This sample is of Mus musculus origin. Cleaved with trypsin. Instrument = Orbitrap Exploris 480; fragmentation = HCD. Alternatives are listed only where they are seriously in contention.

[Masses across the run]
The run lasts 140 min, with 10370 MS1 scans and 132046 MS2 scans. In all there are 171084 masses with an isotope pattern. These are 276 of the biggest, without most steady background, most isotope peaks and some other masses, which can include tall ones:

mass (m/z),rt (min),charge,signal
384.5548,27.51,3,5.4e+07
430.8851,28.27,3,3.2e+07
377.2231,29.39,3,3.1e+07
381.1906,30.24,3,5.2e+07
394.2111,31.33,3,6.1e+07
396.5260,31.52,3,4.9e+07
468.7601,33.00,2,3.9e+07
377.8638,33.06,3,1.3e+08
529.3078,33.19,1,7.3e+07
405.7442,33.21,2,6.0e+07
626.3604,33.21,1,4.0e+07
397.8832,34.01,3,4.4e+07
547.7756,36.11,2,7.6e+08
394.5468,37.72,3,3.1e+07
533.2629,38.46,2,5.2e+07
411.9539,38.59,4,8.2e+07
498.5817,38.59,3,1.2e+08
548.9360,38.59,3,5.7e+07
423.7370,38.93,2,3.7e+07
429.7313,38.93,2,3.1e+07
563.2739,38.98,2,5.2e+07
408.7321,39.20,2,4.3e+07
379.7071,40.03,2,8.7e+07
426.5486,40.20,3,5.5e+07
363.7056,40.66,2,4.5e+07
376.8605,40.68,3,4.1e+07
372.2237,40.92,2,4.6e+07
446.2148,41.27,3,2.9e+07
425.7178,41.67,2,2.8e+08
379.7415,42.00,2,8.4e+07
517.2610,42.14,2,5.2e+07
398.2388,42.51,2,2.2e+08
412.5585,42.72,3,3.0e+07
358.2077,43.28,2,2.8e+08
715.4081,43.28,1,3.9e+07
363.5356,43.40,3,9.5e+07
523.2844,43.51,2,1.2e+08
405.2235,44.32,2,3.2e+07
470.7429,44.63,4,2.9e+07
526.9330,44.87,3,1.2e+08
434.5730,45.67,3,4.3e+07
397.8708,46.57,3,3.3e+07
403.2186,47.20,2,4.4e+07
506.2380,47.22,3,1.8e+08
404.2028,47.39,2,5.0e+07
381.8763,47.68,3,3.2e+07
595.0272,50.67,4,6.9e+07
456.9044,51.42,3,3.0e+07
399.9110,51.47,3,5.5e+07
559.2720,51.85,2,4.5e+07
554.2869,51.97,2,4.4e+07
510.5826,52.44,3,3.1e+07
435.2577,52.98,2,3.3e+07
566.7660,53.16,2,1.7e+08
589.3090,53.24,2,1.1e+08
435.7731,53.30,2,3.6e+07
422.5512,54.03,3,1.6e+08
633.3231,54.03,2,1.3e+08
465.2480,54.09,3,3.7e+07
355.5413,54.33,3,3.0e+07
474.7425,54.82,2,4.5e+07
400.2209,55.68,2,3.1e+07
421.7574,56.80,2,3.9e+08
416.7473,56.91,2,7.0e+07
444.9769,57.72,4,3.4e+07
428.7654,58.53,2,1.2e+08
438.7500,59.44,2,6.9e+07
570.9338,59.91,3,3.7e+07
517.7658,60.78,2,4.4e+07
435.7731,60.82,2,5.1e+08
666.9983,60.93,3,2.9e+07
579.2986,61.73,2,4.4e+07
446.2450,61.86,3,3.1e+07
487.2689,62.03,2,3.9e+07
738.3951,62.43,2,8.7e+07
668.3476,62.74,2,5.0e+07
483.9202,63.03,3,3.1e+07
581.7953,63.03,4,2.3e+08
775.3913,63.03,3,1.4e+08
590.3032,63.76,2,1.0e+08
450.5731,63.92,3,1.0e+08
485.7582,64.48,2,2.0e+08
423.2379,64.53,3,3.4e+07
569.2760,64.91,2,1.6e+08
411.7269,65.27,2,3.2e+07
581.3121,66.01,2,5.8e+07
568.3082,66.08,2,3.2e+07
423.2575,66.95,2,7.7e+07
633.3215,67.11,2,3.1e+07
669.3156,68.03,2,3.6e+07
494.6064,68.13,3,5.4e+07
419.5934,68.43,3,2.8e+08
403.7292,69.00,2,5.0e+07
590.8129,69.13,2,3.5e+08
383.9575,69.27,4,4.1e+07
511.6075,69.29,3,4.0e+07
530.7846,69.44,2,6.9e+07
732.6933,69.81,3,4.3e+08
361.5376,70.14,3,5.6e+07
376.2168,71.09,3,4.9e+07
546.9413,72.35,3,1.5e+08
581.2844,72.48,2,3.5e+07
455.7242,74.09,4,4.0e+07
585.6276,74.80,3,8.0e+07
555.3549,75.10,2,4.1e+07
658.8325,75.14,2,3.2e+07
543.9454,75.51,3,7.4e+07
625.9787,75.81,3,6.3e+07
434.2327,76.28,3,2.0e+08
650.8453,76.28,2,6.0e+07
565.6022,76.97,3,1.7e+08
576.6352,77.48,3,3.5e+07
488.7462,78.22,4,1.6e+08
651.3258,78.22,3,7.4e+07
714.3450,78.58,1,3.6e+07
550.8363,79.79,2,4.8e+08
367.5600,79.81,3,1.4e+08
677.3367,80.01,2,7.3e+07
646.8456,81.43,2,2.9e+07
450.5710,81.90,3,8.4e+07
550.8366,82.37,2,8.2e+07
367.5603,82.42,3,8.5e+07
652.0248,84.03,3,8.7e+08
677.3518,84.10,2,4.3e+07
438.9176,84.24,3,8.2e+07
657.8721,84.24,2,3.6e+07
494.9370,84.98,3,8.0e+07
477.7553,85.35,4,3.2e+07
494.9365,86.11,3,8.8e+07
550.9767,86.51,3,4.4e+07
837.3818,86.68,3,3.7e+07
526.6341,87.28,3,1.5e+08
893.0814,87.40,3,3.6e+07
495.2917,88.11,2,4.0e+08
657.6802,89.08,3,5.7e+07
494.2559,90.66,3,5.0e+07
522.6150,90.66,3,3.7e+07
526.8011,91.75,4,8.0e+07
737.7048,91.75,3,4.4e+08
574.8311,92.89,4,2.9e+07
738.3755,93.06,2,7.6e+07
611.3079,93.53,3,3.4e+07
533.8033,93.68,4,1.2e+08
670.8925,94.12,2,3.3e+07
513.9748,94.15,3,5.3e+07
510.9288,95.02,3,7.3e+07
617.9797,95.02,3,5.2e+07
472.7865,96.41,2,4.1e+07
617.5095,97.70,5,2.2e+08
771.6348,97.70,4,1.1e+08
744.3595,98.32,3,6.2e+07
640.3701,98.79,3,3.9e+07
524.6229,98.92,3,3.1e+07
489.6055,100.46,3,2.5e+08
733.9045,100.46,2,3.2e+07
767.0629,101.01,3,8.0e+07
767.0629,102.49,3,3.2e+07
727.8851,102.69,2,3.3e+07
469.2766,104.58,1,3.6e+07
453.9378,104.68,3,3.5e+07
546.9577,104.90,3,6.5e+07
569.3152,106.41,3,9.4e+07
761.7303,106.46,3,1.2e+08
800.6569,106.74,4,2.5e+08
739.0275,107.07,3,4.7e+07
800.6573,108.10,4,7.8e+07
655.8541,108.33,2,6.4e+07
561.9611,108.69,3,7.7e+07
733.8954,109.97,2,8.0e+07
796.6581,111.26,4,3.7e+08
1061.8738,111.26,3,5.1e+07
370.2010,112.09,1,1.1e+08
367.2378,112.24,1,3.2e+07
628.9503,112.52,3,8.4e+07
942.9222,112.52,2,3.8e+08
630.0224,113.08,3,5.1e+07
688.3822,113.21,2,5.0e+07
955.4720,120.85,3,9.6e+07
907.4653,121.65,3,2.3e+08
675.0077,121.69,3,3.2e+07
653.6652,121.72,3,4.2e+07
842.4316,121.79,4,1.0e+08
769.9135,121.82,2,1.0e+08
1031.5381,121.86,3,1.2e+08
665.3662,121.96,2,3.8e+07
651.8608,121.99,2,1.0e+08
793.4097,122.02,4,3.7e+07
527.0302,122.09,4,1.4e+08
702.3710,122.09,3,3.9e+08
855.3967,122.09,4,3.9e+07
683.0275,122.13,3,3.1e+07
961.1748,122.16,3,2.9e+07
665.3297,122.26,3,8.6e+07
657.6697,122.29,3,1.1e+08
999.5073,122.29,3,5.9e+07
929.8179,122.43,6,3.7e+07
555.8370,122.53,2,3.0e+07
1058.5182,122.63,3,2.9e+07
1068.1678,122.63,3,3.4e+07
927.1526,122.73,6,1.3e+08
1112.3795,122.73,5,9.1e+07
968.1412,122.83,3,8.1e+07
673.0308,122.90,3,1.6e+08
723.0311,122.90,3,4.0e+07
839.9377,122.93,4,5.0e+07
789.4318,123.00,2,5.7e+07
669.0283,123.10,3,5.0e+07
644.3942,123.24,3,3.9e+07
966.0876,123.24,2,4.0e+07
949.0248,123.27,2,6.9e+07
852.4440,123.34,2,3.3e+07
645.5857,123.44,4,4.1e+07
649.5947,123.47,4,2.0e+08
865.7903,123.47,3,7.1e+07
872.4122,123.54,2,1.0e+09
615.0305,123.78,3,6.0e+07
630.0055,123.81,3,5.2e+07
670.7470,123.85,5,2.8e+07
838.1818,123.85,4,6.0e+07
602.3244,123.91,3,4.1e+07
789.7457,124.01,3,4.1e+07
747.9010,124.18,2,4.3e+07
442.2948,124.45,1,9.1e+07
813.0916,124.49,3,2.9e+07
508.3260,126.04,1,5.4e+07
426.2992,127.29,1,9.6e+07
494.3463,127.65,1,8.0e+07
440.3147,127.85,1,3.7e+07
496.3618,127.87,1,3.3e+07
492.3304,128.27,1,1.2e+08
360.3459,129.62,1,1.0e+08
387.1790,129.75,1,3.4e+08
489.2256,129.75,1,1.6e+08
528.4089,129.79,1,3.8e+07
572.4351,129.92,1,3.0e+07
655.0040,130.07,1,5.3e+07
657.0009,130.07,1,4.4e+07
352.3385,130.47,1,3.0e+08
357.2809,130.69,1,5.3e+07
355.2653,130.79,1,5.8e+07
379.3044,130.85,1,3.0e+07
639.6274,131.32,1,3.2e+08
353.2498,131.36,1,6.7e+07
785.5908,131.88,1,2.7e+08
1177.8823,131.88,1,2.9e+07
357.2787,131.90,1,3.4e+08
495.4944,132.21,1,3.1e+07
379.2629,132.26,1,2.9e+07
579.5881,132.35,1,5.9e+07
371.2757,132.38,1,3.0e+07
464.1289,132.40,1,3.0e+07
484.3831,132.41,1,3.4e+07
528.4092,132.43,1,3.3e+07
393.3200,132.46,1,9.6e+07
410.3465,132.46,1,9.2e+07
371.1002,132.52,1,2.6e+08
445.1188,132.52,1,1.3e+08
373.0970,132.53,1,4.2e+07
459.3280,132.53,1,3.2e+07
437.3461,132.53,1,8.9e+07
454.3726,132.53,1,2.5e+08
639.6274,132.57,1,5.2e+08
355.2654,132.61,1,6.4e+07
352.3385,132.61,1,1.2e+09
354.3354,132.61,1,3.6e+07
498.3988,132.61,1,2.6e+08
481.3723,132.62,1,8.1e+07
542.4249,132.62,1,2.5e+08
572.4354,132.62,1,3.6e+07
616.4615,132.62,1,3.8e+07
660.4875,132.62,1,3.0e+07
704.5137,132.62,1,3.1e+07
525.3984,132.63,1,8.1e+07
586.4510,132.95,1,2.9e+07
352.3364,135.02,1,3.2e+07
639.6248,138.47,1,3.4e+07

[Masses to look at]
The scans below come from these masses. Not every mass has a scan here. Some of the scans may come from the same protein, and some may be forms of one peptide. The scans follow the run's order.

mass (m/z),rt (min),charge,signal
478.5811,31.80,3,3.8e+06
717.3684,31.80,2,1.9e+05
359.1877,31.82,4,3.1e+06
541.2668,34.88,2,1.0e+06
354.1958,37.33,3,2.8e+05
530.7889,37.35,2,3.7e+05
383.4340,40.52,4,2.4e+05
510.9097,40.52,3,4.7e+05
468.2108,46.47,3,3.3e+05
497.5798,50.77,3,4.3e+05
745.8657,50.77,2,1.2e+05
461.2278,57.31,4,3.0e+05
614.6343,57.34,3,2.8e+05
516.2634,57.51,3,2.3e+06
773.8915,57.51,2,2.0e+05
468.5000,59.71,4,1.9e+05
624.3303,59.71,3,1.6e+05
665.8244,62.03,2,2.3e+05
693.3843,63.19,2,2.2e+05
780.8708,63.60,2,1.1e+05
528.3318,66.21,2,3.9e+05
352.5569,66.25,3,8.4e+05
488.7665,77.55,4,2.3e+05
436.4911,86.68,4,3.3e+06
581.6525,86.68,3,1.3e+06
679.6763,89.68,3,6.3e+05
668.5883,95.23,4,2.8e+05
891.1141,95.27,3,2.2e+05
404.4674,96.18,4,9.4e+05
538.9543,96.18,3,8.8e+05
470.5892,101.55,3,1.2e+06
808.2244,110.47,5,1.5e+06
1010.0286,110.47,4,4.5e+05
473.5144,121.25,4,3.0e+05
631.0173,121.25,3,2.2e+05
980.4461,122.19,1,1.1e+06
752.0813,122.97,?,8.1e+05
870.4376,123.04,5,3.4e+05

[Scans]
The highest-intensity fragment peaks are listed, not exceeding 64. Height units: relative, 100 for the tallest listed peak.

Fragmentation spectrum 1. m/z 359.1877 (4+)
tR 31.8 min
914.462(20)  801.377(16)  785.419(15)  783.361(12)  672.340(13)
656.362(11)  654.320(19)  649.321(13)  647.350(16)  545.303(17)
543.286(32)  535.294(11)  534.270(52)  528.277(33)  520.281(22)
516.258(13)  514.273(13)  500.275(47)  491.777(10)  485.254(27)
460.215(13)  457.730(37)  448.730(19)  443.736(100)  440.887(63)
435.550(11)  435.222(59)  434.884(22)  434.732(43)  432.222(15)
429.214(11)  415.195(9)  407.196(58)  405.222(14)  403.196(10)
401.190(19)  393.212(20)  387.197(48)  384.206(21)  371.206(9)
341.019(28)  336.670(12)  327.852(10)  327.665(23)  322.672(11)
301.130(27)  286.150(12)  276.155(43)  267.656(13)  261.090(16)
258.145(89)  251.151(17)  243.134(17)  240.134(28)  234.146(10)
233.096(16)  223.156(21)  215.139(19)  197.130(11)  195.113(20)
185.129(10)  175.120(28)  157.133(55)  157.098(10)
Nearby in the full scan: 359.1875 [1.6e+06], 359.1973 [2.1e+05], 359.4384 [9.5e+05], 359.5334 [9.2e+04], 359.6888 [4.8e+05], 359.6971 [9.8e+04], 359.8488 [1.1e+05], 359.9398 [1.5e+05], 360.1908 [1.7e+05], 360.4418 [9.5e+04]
Proposed sequence: IEREKEELMEK, probability 99%
Protein: Moesin (Msn, P26041)
Assignments:
a2: 215.139
b2: 243.134
y2-H2O: 258.145
y2: 276.155
b6-H2O²⁺: 384.206
b6²⁺: 393.212
y3: 407.196
internal ERE: 415.195
y10³⁺: 440.887
b7-H2O²⁺: 448.730
b7²⁺: 457.730
b8²⁺: 514.273
y4: 520.281
b4: 528.277
internal EREK: 543.286
y5: 649.321
b6: 785.419
b7: 914.462

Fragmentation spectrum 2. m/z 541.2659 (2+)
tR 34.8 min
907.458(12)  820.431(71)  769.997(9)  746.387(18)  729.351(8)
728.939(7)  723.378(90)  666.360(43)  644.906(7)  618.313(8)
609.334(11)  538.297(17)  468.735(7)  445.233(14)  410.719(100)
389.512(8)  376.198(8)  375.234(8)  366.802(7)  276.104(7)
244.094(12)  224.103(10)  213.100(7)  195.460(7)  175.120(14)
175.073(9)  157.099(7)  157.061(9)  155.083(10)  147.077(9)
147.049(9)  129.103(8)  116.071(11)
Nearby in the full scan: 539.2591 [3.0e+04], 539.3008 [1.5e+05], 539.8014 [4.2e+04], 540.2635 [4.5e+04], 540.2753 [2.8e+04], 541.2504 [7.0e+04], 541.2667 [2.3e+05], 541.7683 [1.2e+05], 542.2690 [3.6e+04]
Proposed sequence: SSSPGGAYVTR, probability 99%
Protein: Vimentin (Vim, P20152)
Assignments:
a2: 147.077
internal PG: 155.083
b2-H2O: 157.061
b2: 175.073
y1: 175.120
b3-H2O: 244.094
y3: 375.234
y8²⁺: 410.719
y9-H2O²⁺: 445.233
y4: 538.297
y5: 609.334
y6: 666.360
y7: 723.378
y8: 820.431
y9: 907.458

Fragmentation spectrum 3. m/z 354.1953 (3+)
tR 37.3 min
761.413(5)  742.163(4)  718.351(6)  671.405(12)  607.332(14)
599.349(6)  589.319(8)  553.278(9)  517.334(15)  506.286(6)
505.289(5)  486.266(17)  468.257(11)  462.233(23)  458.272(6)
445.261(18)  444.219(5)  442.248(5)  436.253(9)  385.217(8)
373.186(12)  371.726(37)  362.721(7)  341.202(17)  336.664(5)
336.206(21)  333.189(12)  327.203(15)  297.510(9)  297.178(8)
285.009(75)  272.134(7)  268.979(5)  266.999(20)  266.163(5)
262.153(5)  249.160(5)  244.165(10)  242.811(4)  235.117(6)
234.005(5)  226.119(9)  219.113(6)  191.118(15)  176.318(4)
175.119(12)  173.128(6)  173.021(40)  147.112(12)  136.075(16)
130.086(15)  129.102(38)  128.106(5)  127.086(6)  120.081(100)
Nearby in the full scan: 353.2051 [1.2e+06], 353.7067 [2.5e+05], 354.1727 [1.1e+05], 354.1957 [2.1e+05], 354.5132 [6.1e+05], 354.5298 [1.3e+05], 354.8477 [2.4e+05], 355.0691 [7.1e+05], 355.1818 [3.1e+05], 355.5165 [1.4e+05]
Proposed sequence: RDITLEASR, probability 90%
Protein: Serine/threonine-protein phosphatase 2A 55 kDa regulatory subunit B alpha isoform (Ppp2r2a, Q6P1F6)
Assignments:
y1: 175.119
y2: 262.153
b2: 272.134
y3: 333.189
b3: 385.217
y4-H2O: 444.219
a4: 458.272
y4: 462.233
b4-H2O: 468.257
b4: 486.266
b5: 599.349

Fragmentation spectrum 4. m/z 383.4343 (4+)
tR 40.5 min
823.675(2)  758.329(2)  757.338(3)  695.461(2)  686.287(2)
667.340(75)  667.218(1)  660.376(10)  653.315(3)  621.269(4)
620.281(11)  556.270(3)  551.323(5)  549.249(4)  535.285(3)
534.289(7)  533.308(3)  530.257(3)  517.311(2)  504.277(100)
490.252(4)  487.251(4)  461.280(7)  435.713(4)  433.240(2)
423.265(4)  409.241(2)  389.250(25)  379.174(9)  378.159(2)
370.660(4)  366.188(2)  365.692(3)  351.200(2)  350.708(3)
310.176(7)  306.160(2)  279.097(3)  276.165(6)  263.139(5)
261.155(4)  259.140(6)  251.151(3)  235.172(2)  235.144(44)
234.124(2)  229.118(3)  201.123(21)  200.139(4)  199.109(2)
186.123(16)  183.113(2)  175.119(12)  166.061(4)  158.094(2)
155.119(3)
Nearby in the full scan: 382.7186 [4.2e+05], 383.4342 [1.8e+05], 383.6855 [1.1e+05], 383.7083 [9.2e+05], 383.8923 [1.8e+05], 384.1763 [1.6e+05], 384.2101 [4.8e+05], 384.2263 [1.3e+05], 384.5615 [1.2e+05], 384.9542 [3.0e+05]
Proposed sequence: KTANDMIHAENMR, probability 90%
Protein: Moesin (Msn, P26041)
Assignments:
y1-NH3: 158.094
y1: 175.119
y2: 306.160
y6-NH3²⁺: 370.660
y6²⁺: 379.174
y7²⁺: 435.713
b5: 530.257
y4: 549.249
b10²⁺: 556.270
y5: 620.281
y6: 757.338

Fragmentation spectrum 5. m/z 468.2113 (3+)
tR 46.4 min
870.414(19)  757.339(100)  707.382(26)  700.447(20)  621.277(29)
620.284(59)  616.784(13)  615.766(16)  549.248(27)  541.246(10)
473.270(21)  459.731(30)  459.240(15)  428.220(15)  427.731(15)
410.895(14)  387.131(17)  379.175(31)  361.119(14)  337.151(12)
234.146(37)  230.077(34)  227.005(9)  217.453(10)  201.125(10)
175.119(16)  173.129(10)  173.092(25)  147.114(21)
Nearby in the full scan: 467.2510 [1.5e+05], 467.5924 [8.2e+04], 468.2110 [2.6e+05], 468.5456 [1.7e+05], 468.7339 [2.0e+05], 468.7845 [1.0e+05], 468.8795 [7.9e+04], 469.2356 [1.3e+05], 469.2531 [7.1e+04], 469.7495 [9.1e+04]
Compared with scan 4, this peptide measures about 128.10 Da lighter. The peaks in common include scan 4's y1, y4, y5, y6 and y6²⁺.
Proposed sequence: TANDMIHAENMR, probability 99%
Protein: Moesin (Msn, P26041)
Assignments:
b2: 173.092
y1: 175.119
internal ND: 230.077
internal NDM: 361.119
y6²⁺: 379.175
y4: 549.248
y10²⁺: 615.766
y5: 620.284
y6: 757.339
y7: 870.414

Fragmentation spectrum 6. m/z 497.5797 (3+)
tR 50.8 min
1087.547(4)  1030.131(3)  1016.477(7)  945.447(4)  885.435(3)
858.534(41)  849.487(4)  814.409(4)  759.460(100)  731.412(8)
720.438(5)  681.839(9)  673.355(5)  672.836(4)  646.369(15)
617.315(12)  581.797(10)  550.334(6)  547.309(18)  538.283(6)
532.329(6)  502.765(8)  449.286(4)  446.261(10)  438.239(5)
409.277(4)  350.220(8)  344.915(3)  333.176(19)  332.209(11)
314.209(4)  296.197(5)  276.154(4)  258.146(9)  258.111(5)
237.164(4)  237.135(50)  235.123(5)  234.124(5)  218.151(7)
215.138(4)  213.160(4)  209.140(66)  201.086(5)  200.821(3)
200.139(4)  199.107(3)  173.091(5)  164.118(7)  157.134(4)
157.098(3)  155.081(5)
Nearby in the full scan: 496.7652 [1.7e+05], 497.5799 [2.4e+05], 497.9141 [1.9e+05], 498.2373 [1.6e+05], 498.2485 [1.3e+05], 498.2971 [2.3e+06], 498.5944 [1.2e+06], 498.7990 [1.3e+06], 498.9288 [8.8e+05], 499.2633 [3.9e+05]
Proposed sequence: GAEASAELRADAMAK, probability 90%
Protein: Moesin (Msn, P26041)
Assignments:
y2-H2O: 200.139
y2: 218.151
b3: 258.111
y8²⁺: 438.239
y9²⁺: 502.765
y10²⁺: 538.283
y11²⁺: 581.797
y12²⁺: 617.315
y13-H2O²⁺: 672.836
y13²⁺: 681.839
b9: 885.435

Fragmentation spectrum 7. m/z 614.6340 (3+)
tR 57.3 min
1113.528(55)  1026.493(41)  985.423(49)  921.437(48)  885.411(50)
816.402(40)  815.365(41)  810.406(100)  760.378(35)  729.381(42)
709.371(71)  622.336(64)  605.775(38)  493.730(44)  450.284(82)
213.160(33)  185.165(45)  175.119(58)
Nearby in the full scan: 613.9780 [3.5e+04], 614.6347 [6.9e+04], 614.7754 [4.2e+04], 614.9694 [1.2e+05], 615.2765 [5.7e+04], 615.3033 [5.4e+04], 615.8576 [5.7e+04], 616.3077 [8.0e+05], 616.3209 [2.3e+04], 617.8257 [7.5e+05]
Proposed sequence: KSLGDDISSETSGDFRK, probability 90%
Protein: Annexin A3 (Anxa3, O35639)
Assignments:
y3: 450.284
y5: 622.336
y6: 709.371
b7: 729.381
y7: 810.406
b8: 816.402
y8-H2O: 921.437
y9: 1026.493
y10: 1113.528

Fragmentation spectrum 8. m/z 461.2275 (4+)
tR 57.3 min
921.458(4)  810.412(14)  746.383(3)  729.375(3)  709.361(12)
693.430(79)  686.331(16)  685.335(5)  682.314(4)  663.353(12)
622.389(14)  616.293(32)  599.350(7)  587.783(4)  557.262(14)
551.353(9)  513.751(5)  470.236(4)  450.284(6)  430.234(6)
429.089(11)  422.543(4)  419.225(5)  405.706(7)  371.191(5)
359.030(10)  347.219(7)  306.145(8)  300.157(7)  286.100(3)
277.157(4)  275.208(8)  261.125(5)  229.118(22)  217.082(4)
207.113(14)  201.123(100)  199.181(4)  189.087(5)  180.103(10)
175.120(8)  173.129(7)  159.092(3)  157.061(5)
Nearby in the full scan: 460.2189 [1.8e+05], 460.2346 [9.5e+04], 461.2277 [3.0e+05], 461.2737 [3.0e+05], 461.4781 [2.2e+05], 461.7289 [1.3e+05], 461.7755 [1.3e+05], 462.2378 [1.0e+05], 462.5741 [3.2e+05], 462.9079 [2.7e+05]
The same neutral mass as scan 7, at another charge and at about the same time. Recurring here: scan 7's b7, y3, y6 and y7.
Proposed sequence: KSLGDDISSETSGDFRK, probability 90%
Protein: Annexin A3 (Anxa3, O35639)
Assignments:
y7²⁺: 405.706
y3: 450.284
y8²⁺: 470.236
y9²⁺: 513.751
y10²⁺: 557.262
b6: 616.293
y6: 709.361
b7: 729.375
y7: 810.412
y8-H2O: 921.458
Another precursor seems to contribute: DIAAYIKK (2+, m/z 461.27): b2 229.118, y2 275.208, b3 300.157, b4 371.191, y4 551.353, y5 622.389, y6 693.430

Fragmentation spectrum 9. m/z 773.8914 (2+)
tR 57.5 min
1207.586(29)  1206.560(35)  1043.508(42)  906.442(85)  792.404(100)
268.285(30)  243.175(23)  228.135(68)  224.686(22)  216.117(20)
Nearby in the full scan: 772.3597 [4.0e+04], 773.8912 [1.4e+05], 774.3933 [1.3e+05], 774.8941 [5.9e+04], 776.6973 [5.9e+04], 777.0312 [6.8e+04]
Proposed sequence: VQIYHNPTANSFR, probability 90%
Protein: Vasodilator-stimulated phosphoprotein (Vasp, P70460)
Assignments:
b2: 228.135
y7: 792.404
y8: 906.442
y9: 1043.508
b11-H2O: 1207.586

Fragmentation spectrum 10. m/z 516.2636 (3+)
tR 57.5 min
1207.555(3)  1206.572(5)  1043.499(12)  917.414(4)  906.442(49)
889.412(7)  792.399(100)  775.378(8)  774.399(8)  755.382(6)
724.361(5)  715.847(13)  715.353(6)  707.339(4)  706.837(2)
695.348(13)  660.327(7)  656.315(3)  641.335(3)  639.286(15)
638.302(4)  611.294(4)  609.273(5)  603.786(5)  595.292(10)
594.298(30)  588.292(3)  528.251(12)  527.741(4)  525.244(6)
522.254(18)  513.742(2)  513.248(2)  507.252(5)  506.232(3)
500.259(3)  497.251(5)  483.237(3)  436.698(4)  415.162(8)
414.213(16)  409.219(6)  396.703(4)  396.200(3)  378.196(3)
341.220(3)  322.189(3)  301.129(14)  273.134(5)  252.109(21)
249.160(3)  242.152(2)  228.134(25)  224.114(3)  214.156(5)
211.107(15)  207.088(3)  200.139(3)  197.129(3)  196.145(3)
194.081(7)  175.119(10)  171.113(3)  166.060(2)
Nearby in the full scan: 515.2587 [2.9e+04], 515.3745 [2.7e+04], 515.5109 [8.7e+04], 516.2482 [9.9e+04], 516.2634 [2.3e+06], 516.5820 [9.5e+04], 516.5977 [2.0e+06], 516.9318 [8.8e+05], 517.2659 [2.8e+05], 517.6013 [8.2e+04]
Same neutral mass as scan 9, in a different charge state and at about the same time. Recurring here: that scan's b2, y7, y8 and y9.
Proposed sequence: VQIYHNPTANSFR, probability 99%
Protein: Vasodilator-stimulated phosphoprotein (Vasp, P70460)
Assignments:
y1: 175.119
a2: 200.139
b2-NH3: 211.107
internal QI-CO: 214.156
internal HN-CO: 224.114
b2: 228.134
internal QI: 242.152
internal HN: 252.109
internal YH-CO: 273.134
internal YH: 301.129
y2: 322.189
b3: 341.220
b6²⁺: 378.196
y7²⁺: 396.703
y3: 409.219
internal IYH: 414.213
y12³⁺: 483.237
y4-NH3: 506.232
y9-H2O²⁺: 513.248
y9-NH3²⁺: 513.742
y9²⁺: 522.254
y5: 594.298
y10²⁺: 603.786
b5: 641.335
y11²⁺: 660.327
y6: 695.348
y12-H2O²⁺: 715.353
y12-NH3²⁺: 715.847
y12²⁺: 724.361
b6: 755.382
y7-NH3: 775.378
y7: 792.399
y8-NH3: 889.412
y8: 906.442
y9: 1043.499
y10: 1206.572

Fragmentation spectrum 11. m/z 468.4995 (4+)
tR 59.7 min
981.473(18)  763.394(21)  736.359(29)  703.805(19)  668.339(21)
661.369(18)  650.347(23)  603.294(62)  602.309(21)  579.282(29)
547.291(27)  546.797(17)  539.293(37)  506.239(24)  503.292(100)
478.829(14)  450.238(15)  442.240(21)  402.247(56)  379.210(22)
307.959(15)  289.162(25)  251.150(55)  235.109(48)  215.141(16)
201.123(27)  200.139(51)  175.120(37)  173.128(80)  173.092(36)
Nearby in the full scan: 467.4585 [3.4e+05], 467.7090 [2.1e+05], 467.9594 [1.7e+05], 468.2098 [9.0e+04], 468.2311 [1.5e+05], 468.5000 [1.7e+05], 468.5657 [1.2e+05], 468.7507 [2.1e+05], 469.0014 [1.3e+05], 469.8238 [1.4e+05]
Proposed sequence: LHQALKGAGTDEFTLNR, probability 99%
Protein: Annexin A3 (Anxa3, O35639)
Assignments:
y1: 175.120
b2: 251.150
y2: 289.162
b3: 379.210
y3: 402.247
y4: 503.292
b11²⁺: 546.797
b12-H2O²⁺: 602.309

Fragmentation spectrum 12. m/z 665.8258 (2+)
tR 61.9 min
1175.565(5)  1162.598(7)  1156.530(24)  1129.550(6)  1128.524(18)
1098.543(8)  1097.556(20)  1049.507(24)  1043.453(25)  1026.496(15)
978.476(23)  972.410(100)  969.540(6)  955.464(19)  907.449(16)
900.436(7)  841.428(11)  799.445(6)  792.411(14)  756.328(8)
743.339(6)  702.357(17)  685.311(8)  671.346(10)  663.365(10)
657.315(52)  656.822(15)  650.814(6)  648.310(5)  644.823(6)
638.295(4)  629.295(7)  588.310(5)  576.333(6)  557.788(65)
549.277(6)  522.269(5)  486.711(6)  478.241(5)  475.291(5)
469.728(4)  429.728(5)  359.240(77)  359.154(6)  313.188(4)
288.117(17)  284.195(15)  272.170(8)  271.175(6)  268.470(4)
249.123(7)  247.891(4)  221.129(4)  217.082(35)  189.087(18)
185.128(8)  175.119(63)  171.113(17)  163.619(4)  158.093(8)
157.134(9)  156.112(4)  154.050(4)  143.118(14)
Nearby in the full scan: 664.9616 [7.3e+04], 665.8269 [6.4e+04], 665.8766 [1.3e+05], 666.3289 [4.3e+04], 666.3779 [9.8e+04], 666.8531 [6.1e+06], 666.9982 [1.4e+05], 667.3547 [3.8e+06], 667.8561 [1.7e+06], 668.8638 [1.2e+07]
Proposed sequence: SEAANRNNDALR, probability 99%
Protein: Vimentin (Vim, P20152)
Assignments:
internal AL-CO: 157.134
y1-NH3: 158.093
y1: 175.119
internal AL: 185.128
a2: 189.087
b2: 217.082
y2-NH3: 271.175
b3: 288.117
b4: 359.154
y3: 359.240
y7²⁺: 429.728
y8-NH3²⁺: 478.241
b9²⁺: 486.711
y9²⁺: 522.269
y10-NH3²⁺: 549.277
y10²⁺: 557.788
y5: 588.310
b6: 629.295
precursor-H2O²⁺: 656.822
precursor-NH3²⁺: 657.315
y6: 702.357
b7: 743.339
y7-NH3: 841.428
y8-NH3: 955.464
b9: 972.410
y9-NH3: 1026.496
b10: 1043.453
y10-NH3: 1097.556
b11: 1156.530

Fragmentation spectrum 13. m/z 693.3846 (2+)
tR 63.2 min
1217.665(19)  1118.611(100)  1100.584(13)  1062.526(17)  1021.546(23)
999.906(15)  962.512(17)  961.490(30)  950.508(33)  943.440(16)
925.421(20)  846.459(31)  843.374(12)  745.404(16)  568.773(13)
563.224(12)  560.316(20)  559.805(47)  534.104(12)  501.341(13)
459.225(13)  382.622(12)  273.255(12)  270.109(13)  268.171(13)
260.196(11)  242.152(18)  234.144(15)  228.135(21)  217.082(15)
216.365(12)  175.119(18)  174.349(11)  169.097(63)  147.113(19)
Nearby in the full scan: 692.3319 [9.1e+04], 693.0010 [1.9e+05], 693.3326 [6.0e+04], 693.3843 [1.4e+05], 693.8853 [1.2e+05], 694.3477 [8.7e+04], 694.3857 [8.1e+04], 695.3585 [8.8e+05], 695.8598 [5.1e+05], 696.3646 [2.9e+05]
Proposed sequence: APVPASTSVLGTASK, probability 90%
Protein: E3 ubiquitin-protein ligase CBL (Cbl, P22682)
Assignments:
y1: 147.113
b2: 169.097
y2: 234.144
b3: 268.171
y12²⁺: 559.805
y8-NH3: 745.404
y9-NH3: 846.459
y10: 950.508
b11-H2O: 962.512
y11: 1021.546
y12-H2O: 1100.584
y12: 1118.611
y13: 1217.665

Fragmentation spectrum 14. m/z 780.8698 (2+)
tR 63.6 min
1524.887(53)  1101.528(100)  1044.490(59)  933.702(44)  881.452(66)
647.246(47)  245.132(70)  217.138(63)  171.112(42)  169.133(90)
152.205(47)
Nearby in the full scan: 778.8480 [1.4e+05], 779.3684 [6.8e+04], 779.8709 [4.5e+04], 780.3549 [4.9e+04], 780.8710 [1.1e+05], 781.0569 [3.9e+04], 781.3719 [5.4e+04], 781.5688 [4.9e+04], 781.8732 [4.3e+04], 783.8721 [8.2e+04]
Proposed sequence: LMSQGYSYQDIQK, probability 90%
Protein: E3 ubiquitin-protein ligase CBL (Cbl, P22682)
Assignments:
a2: 217.138
b2: 245.132
y7: 881.452
y8: 1044.490
y9: 1101.528

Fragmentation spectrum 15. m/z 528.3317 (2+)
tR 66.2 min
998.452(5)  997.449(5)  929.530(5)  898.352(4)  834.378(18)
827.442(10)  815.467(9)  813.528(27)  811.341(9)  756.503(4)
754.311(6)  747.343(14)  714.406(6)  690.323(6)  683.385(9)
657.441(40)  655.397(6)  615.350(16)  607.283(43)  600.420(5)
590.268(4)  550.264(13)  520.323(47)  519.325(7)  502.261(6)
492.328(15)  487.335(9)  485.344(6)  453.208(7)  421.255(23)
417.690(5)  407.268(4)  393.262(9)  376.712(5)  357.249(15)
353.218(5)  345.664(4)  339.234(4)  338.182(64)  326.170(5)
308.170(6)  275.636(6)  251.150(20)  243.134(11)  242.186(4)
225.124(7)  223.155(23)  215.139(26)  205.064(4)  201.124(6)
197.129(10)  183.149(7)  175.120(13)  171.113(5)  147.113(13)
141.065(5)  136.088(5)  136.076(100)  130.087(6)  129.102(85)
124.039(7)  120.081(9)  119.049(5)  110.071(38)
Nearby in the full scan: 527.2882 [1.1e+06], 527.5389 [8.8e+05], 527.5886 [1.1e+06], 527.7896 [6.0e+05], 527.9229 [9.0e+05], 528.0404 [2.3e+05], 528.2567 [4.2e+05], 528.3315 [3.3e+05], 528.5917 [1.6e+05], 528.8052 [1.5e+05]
Proposed sequence: ELGVGLALRK, probability 99%
Protein: Fatty acid-binding protein 5 (Fabp5, Q05816)
Assignments:
y1-H2O: 129.102
y1-NH3: 130.087
y1: 147.113
a2: 215.139
b2-H2O: 225.124
b2: 243.134
y8²⁺: 407.268
y4: 487.335
precursor-H2O²⁺: 519.325
y5: 600.420
y6: 657.441
y7: 756.503
y8: 813.528
Another precursor seems to contribute: HIGLVYSGM[Oxidation]GPDYR (3+, m/z 527.59): y1 175.120, b2 251.150, b3 308.170, y2 338.182, b4 421.255, y3 453.208, b5 520.323, y4 550.264, y5 607.283, b6 683.385, y7 811.341, b8 827.442

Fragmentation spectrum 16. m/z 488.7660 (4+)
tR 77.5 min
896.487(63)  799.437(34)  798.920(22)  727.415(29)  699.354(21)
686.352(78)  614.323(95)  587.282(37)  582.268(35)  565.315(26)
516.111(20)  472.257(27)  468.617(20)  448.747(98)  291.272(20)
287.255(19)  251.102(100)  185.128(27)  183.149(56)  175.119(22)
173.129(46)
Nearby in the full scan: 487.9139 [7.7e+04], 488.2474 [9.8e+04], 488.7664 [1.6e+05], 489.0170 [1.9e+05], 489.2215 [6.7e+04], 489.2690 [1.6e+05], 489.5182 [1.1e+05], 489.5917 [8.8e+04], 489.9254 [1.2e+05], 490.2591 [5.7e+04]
Proposed sequence: LRETNLESLPLVDTHSK, probability 90%
Protein: Vimentin (Vim, P20152)
Assignments:
y8²⁺: 448.747
y4: 472.257
y5: 587.282
b5: 614.323
y6: 686.352
b6: 727.415
y7: 799.437
y8: 896.487

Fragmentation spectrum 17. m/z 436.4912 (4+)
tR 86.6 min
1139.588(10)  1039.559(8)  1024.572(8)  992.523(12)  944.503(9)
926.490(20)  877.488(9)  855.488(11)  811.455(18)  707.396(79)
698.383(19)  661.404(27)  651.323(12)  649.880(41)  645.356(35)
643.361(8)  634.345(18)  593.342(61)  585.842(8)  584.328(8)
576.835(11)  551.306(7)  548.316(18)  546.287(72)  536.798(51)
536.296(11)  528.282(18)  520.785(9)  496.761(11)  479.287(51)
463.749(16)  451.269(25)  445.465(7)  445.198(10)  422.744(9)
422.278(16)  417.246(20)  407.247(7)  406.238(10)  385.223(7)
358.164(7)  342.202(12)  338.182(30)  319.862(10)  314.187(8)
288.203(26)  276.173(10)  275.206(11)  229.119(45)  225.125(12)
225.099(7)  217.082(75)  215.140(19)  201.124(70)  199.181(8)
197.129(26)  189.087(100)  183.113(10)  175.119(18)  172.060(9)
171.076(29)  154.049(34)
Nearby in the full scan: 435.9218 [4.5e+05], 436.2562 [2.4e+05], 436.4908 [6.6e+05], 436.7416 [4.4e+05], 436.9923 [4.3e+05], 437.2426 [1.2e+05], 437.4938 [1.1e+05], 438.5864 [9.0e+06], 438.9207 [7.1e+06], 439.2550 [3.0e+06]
Proposed sequence: SEIDLLDIRHEFKK, probability 99%
Protein: Annexin A3 (Anxa3, O35639)
Assignments:
a2: 189.087
b2: 217.082
internal ID: 229.119
y2: 275.206
internal FK: 276.173
y7³⁺: 319.862
internal IDL: 342.202
internal EID: 358.164
internal DIR: 385.223
y3: 422.278
y6²⁺: 422.744
b4: 445.198
y7²⁺: 479.287
b9²⁺: 528.282
internal IRHE: 536.296
y8²⁺: 536.798
y9-H2O²⁺: 584.328
y9²⁺: 593.342
y10²⁺: 649.880
y11-H2O²⁺: 698.383
y11²⁺: 707.396
Another precursor seems to contribute: ISHLPLVEELR (3+, m/z 435.92): y1 175.119, b2 201.124, y2 288.203, b3 338.182, y3 417.246, b4 451.269, y4 546.287, b5 548.316, y5 645.356, b6 661.404, y7 855.488

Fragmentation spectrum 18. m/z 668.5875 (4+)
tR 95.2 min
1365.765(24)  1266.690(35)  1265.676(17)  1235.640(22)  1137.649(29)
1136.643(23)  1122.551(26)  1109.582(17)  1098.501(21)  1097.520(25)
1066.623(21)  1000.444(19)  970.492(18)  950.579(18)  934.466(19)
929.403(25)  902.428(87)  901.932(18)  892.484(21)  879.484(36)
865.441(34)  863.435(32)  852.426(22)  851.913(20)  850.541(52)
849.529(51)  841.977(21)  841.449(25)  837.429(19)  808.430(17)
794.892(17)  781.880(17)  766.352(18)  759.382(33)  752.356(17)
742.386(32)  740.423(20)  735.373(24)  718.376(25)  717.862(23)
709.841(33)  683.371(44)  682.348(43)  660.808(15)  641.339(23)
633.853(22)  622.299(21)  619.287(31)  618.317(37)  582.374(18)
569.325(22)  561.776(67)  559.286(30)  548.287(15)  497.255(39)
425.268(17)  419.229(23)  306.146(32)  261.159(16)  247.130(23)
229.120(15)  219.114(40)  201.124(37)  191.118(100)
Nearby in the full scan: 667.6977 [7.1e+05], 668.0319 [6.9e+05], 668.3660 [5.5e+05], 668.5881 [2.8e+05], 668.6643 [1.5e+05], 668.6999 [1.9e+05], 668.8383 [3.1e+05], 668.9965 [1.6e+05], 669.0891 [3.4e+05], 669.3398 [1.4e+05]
Proposed sequence: KLHDEEIQELQAQIQEQHVQID, probability 90%
Protein: Vimentin (Vim, P20152)
Assignments:
y2-H2O: 229.120
y2: 247.130
b8²⁺: 497.255
b14³⁺: 559.286
b9²⁺: 561.776
b10²⁺: 618.317
b11²⁺: 682.348
b12²⁺: 717.862
b6: 752.356
b7: 865.441
b9: 1122.551
b10: 1235.640

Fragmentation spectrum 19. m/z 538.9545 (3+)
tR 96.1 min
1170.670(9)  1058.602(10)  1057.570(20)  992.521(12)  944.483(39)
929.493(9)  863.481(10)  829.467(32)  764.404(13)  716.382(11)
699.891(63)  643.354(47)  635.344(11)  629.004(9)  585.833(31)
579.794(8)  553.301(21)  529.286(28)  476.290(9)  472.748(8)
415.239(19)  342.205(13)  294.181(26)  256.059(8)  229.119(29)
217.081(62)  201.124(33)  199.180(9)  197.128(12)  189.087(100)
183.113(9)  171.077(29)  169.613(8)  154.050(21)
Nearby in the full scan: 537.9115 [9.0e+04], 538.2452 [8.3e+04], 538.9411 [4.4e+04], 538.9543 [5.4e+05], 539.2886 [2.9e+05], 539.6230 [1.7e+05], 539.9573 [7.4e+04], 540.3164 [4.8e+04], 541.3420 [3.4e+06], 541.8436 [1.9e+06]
Relative to scan 17, the neutral mass is about 128.09 Da lighter. The peaks in common include scan 17's b2. Shifted by that mass, divided by the ion's charge: scan 17's y3 to 294.181 (y2 here), y7²⁺ to 415.239 (y6²⁺ here), y8²⁺ to 472.748 (y7²⁺ here), y9²⁺ to 529.286 (y8²⁺ here), y10²⁺ to 585.833 (y9²⁺ here).
Proposed sequence: SEIDLLDIRHEFK, probability 99%
Protein: Annexin A3 (Anxa3, O35639)
Assignments:
a2: 189.087
internal ID-CO: 201.124
b2: 217.081
internal ID: 229.119
y2: 294.181
y6²⁺: 415.239
y7²⁺: 472.748
y8²⁺: 529.286
y9²⁺: 585.833
y10²⁺: 643.354
y11²⁺: 699.891
y5: 716.382
y12²⁺: 764.404
y6: 829.467
y7: 944.483
y8: 1057.570
y9: 1170.670

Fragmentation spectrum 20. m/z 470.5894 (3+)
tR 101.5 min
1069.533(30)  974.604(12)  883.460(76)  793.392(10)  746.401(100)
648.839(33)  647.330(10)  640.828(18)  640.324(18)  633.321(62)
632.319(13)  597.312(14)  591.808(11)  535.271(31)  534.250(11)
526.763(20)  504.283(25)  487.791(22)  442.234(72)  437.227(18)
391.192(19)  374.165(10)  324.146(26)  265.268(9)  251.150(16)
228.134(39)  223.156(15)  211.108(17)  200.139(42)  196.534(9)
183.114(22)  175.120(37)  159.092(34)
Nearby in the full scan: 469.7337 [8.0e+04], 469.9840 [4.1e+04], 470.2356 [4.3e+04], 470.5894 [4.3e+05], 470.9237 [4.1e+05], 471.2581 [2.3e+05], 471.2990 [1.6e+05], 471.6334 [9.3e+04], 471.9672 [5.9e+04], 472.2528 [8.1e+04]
Proposed sequence: INLWHLEITDR, probability 99%
Protein: Serine/threonine-protein phosphatase 2A 55 kDa regulatory subunit B alpha isoform (Ppp2r2a, Q6P1F6) (or a close relative)
Assignments:
immonium W: 159.092
y1: 175.120
a2: 200.139
b2-NH3: 211.108
internal HL-CO: 223.156
b2: 228.134
internal HL: 251.150
internal WH: 324.146
y3-NH3: 374.165
y3: 391.192
internal LWH: 437.227
y7²⁺: 442.234
y4: 504.283
y8-NH3²⁺: 526.763
y8²⁺: 535.271
y9²⁺: 591.808
y5: 633.321
y10-NH3²⁺: 640.324
y10-NH3²⁺ M+1: 640.828
b5-NH3: 647.330
y10²⁺: 648.839
y6: 746.401
y7: 883.460
y8: 1069.533

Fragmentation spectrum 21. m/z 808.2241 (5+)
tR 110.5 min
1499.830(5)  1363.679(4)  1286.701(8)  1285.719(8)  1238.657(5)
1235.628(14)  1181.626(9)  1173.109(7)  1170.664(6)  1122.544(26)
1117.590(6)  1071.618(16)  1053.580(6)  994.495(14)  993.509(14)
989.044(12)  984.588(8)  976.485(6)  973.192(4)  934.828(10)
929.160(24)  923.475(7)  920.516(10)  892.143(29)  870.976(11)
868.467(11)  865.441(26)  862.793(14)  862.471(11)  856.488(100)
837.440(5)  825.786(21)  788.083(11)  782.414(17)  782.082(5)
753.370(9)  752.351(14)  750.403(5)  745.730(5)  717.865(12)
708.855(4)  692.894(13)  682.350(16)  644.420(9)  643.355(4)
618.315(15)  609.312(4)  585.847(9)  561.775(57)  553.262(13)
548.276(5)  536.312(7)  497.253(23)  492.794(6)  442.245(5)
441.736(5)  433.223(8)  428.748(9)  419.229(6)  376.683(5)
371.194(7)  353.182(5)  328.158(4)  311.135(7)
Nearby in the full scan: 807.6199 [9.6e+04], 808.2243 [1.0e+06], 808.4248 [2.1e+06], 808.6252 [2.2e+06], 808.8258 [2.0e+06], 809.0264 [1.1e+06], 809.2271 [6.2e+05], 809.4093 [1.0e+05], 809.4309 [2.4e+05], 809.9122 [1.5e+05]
Against scan 18, this peptide measures about 1365.76 Da heavier. The peaks in common include that scan's b7, b8²⁺, b9, b9²⁺, b10, b10²⁺, b11²⁺ and b12²⁺.
Proposed sequence: KLHDEEIQELQAQIQEQHVQIDVDVSKPDLTAALR, probability 99%
Protein: Vimentin (Vim, P20152)
Assignments:
internal EIQ-H2O: 353.182
internal EIQ: 371.194
b6²⁺: 376.683
y8²⁺: 428.748
b7²⁺: 433.223
y9²⁺: 492.794
b8²⁺: 497.253
y10²⁺: 536.312
b9-NH3²⁺: 553.262
b9²⁺: 561.775
y11²⁺: 585.847
b10-H2O²⁺: 609.312
b10²⁺: 618.315
y12²⁺: 643.355
y6: 644.420
b11²⁺: 682.350
y13²⁺: 692.894
b12-H2O²⁺: 708.855
b12²⁺: 717.865
y14²⁺: 750.403
b6: 752.351
y21³⁺: 788.083
y22³⁺: 825.786
y8: 856.488
y16-NH3²⁺: 862.471
b7: 865.441
y23³⁺: 868.467
y16²⁺: 870.976
y24³⁺: 892.143
y17²⁺: 920.516
y25³⁺: 934.828
b8-NH3: 976.485
y9: 984.588
y18²⁺: 989.044
b8: 993.509
y10: 1071.618
y20²⁺: 1117.590
b9: 1122.544
y11: 1170.664
y21-NH3²⁺: 1173.109
y21²⁺: 1181.626
b10: 1235.628
y12: 1285.719
b11: 1363.679
y14: 1499.830

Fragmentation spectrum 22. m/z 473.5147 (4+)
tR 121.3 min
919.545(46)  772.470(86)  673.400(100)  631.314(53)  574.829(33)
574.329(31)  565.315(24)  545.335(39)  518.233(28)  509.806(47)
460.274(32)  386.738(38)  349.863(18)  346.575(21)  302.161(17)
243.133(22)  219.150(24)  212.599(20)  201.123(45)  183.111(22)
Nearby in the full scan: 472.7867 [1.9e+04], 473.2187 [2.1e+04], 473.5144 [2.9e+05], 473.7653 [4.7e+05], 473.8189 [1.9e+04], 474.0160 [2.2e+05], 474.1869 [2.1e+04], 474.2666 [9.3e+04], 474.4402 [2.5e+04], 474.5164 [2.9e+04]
Proposed sequence: MKEEIIEVFVQELRK, probability 99%
Protein: Vasodilator-stimulated phosphoprotein (Vasp, P70460)
Assignments:
internal EI: 243.133
y6²⁺: 386.738
y7²⁺: 460.274
y8²⁺: 509.806
b4: 518.233
y4: 545.335
y9²⁺: 574.329
y9²⁺ M+1: 574.829
b5: 631.314
y5: 673.400
y6: 772.470
y7: 919.545

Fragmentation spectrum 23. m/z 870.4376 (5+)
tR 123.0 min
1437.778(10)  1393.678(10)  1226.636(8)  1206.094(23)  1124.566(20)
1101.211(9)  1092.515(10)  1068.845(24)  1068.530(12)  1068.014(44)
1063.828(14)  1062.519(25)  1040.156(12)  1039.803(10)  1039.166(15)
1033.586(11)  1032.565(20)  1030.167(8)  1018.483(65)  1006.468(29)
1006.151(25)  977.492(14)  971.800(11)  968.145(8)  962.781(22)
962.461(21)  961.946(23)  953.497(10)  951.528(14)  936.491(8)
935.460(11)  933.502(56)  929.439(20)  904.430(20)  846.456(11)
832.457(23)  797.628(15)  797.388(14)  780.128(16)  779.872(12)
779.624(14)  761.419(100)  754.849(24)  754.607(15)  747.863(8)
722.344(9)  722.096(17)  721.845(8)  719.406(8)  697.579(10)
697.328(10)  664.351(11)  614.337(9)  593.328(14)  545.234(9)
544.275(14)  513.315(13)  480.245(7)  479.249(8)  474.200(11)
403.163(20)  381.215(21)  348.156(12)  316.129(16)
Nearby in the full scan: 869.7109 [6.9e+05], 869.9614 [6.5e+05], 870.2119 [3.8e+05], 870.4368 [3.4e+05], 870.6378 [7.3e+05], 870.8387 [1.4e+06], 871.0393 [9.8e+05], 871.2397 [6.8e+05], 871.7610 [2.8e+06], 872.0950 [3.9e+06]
Proposed sequence: QYQAAYEQELKDDLKGDLSGHFEHVMVALVTAPALFDAK, probability 60%; something else, probability 40%
Protein: Annexin A3 (Anxa3, O35639), if the peptide is right
Assignments:
y7²⁺: 381.215
b3-NH3: 403.163
b4-NH3: 474.200
y4: 480.245
internal PALFD: 544.275
b5-NH3: 545.234
y5: 593.328
y7: 761.419
b21³⁺: 797.388
y8: 832.457
y9: 933.502
y10: 1032.565

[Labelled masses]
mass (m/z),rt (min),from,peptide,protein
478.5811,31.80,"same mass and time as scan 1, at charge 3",IEREKEELMEK,Msn
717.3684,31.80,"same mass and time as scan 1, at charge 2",IEREKEELMEK,Msn
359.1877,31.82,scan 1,IEREKEELMEK,Msn
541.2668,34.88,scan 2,SSSPGGAYVTR,Vim
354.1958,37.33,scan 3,RDITLEASR,Ppp2r2a
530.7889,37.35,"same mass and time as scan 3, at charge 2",RDITLEASR,Ppp2r2a
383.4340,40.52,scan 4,KTANDMIHAENMR,Msn
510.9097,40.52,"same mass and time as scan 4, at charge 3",KTANDMIHAENMR,Msn
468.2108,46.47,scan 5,TANDMIHAENMR,Msn
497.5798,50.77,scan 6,GAEASAELRADAMAK,Msn
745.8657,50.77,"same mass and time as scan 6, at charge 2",GAEASAELRADAMAK,Msn
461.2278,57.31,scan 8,KSLGDDISSETSGDFRK,Anxa3
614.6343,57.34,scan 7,KSLGDDISSETSGDFRK,Anxa3
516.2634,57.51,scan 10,VQIYHNPTANSFR,Vasp
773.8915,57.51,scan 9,VQIYHNPTANSFR,Vasp
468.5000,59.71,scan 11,LHQALKGAGTDEFTLNR,Anxa3
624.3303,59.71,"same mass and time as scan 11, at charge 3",LHQALKGAGTDEFTLNR,Anxa3
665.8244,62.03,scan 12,SEAANRNNDALR,Vim
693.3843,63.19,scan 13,APVPASTSVLGTASK,Cbl
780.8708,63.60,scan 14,LMSQGYSYQDIQK,Cbl
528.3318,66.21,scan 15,ELGVGLALRK,Fabp5
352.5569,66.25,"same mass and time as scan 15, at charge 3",ELGVGLALRK,Fabp5
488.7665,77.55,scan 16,LRETNLESLPLVDTHSK,Vim
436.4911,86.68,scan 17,SEIDLLDIRHEFKK,Anxa3
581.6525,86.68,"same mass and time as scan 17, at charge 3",SEIDLLDIRHEFKK,Anxa3
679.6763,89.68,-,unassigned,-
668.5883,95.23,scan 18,KLHDEEIQELQAQIQEQHVQID,Vim
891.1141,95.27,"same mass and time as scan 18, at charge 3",KLHDEEIQELQAQIQEQHVQID,Vim
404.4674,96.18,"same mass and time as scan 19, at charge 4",SEIDLLDIRHEFK,Anxa3
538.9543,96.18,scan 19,SEIDLLDIRHEFK,Anxa3
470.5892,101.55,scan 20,INLWHLEITDR,Ppp2r2a (or a close relative)
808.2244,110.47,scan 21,KLHDEEIQELQAQIQEQHVQIDVDVSKPDLTAALR,Vim
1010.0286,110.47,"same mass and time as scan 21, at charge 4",KLHDEEIQELQAQIQEQHVQIDVDVSKPDLTAALR,Vim
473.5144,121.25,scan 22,MKEEIIEVFVQELRK,Vasp
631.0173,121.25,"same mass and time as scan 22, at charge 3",MKEEIIEVFVQELRK,Vasp
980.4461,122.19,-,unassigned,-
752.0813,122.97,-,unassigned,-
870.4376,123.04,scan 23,QYQAAYEQELKDDLKGDLSGHFEHVMVALVTAPALFDAK (uncertain),"Anxa3, if the peptide is right"

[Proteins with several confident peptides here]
- Scans 1, 4, 5 and 6: 4 peptides of Moesin (Msn, P26041). These scans cover residues 340-350, 487-501 and 538-550 of its 577 residues.
- Scans 2, 12, 16, 18 and 21: 5 peptides of Vimentin (Vim, P20152). These scans cover residues 54-64, 236-270, 299-310 and 423-439 of its 466 residues.
- Scans 3 and 20: 2 peptides of Serine/threonine-protein phosphatase 2A 55 kDa regulatory subunit B alpha isoform (Ppp2r2a, Q6P1F6). These scans cover residues 200-210 and 375-383 of its 447 residues. 1 of the peptides could also come from a close relative.
- Scans 7, 8, 11, 17 and 19: 4 peptides of Annexin A3 (Anxa3, O35639). These scans cover residues 138-154, 258-274 and 280-293 of its 323 residues. Scan 23 may belong here too.
- Scans 9, 10 and 22: 2 peptides of Vasodilator-stimulated phosphoprotein (Vasp, P70460). These scans cover residues 36-48 and 357-371 of its 375 residues.
- Scans 13 and 14: 2 peptides of E3 ubiquitin-protein ligase CBL (Cbl, P22682). These scans cover residues 505-519 and 871-883 of its 913 residues.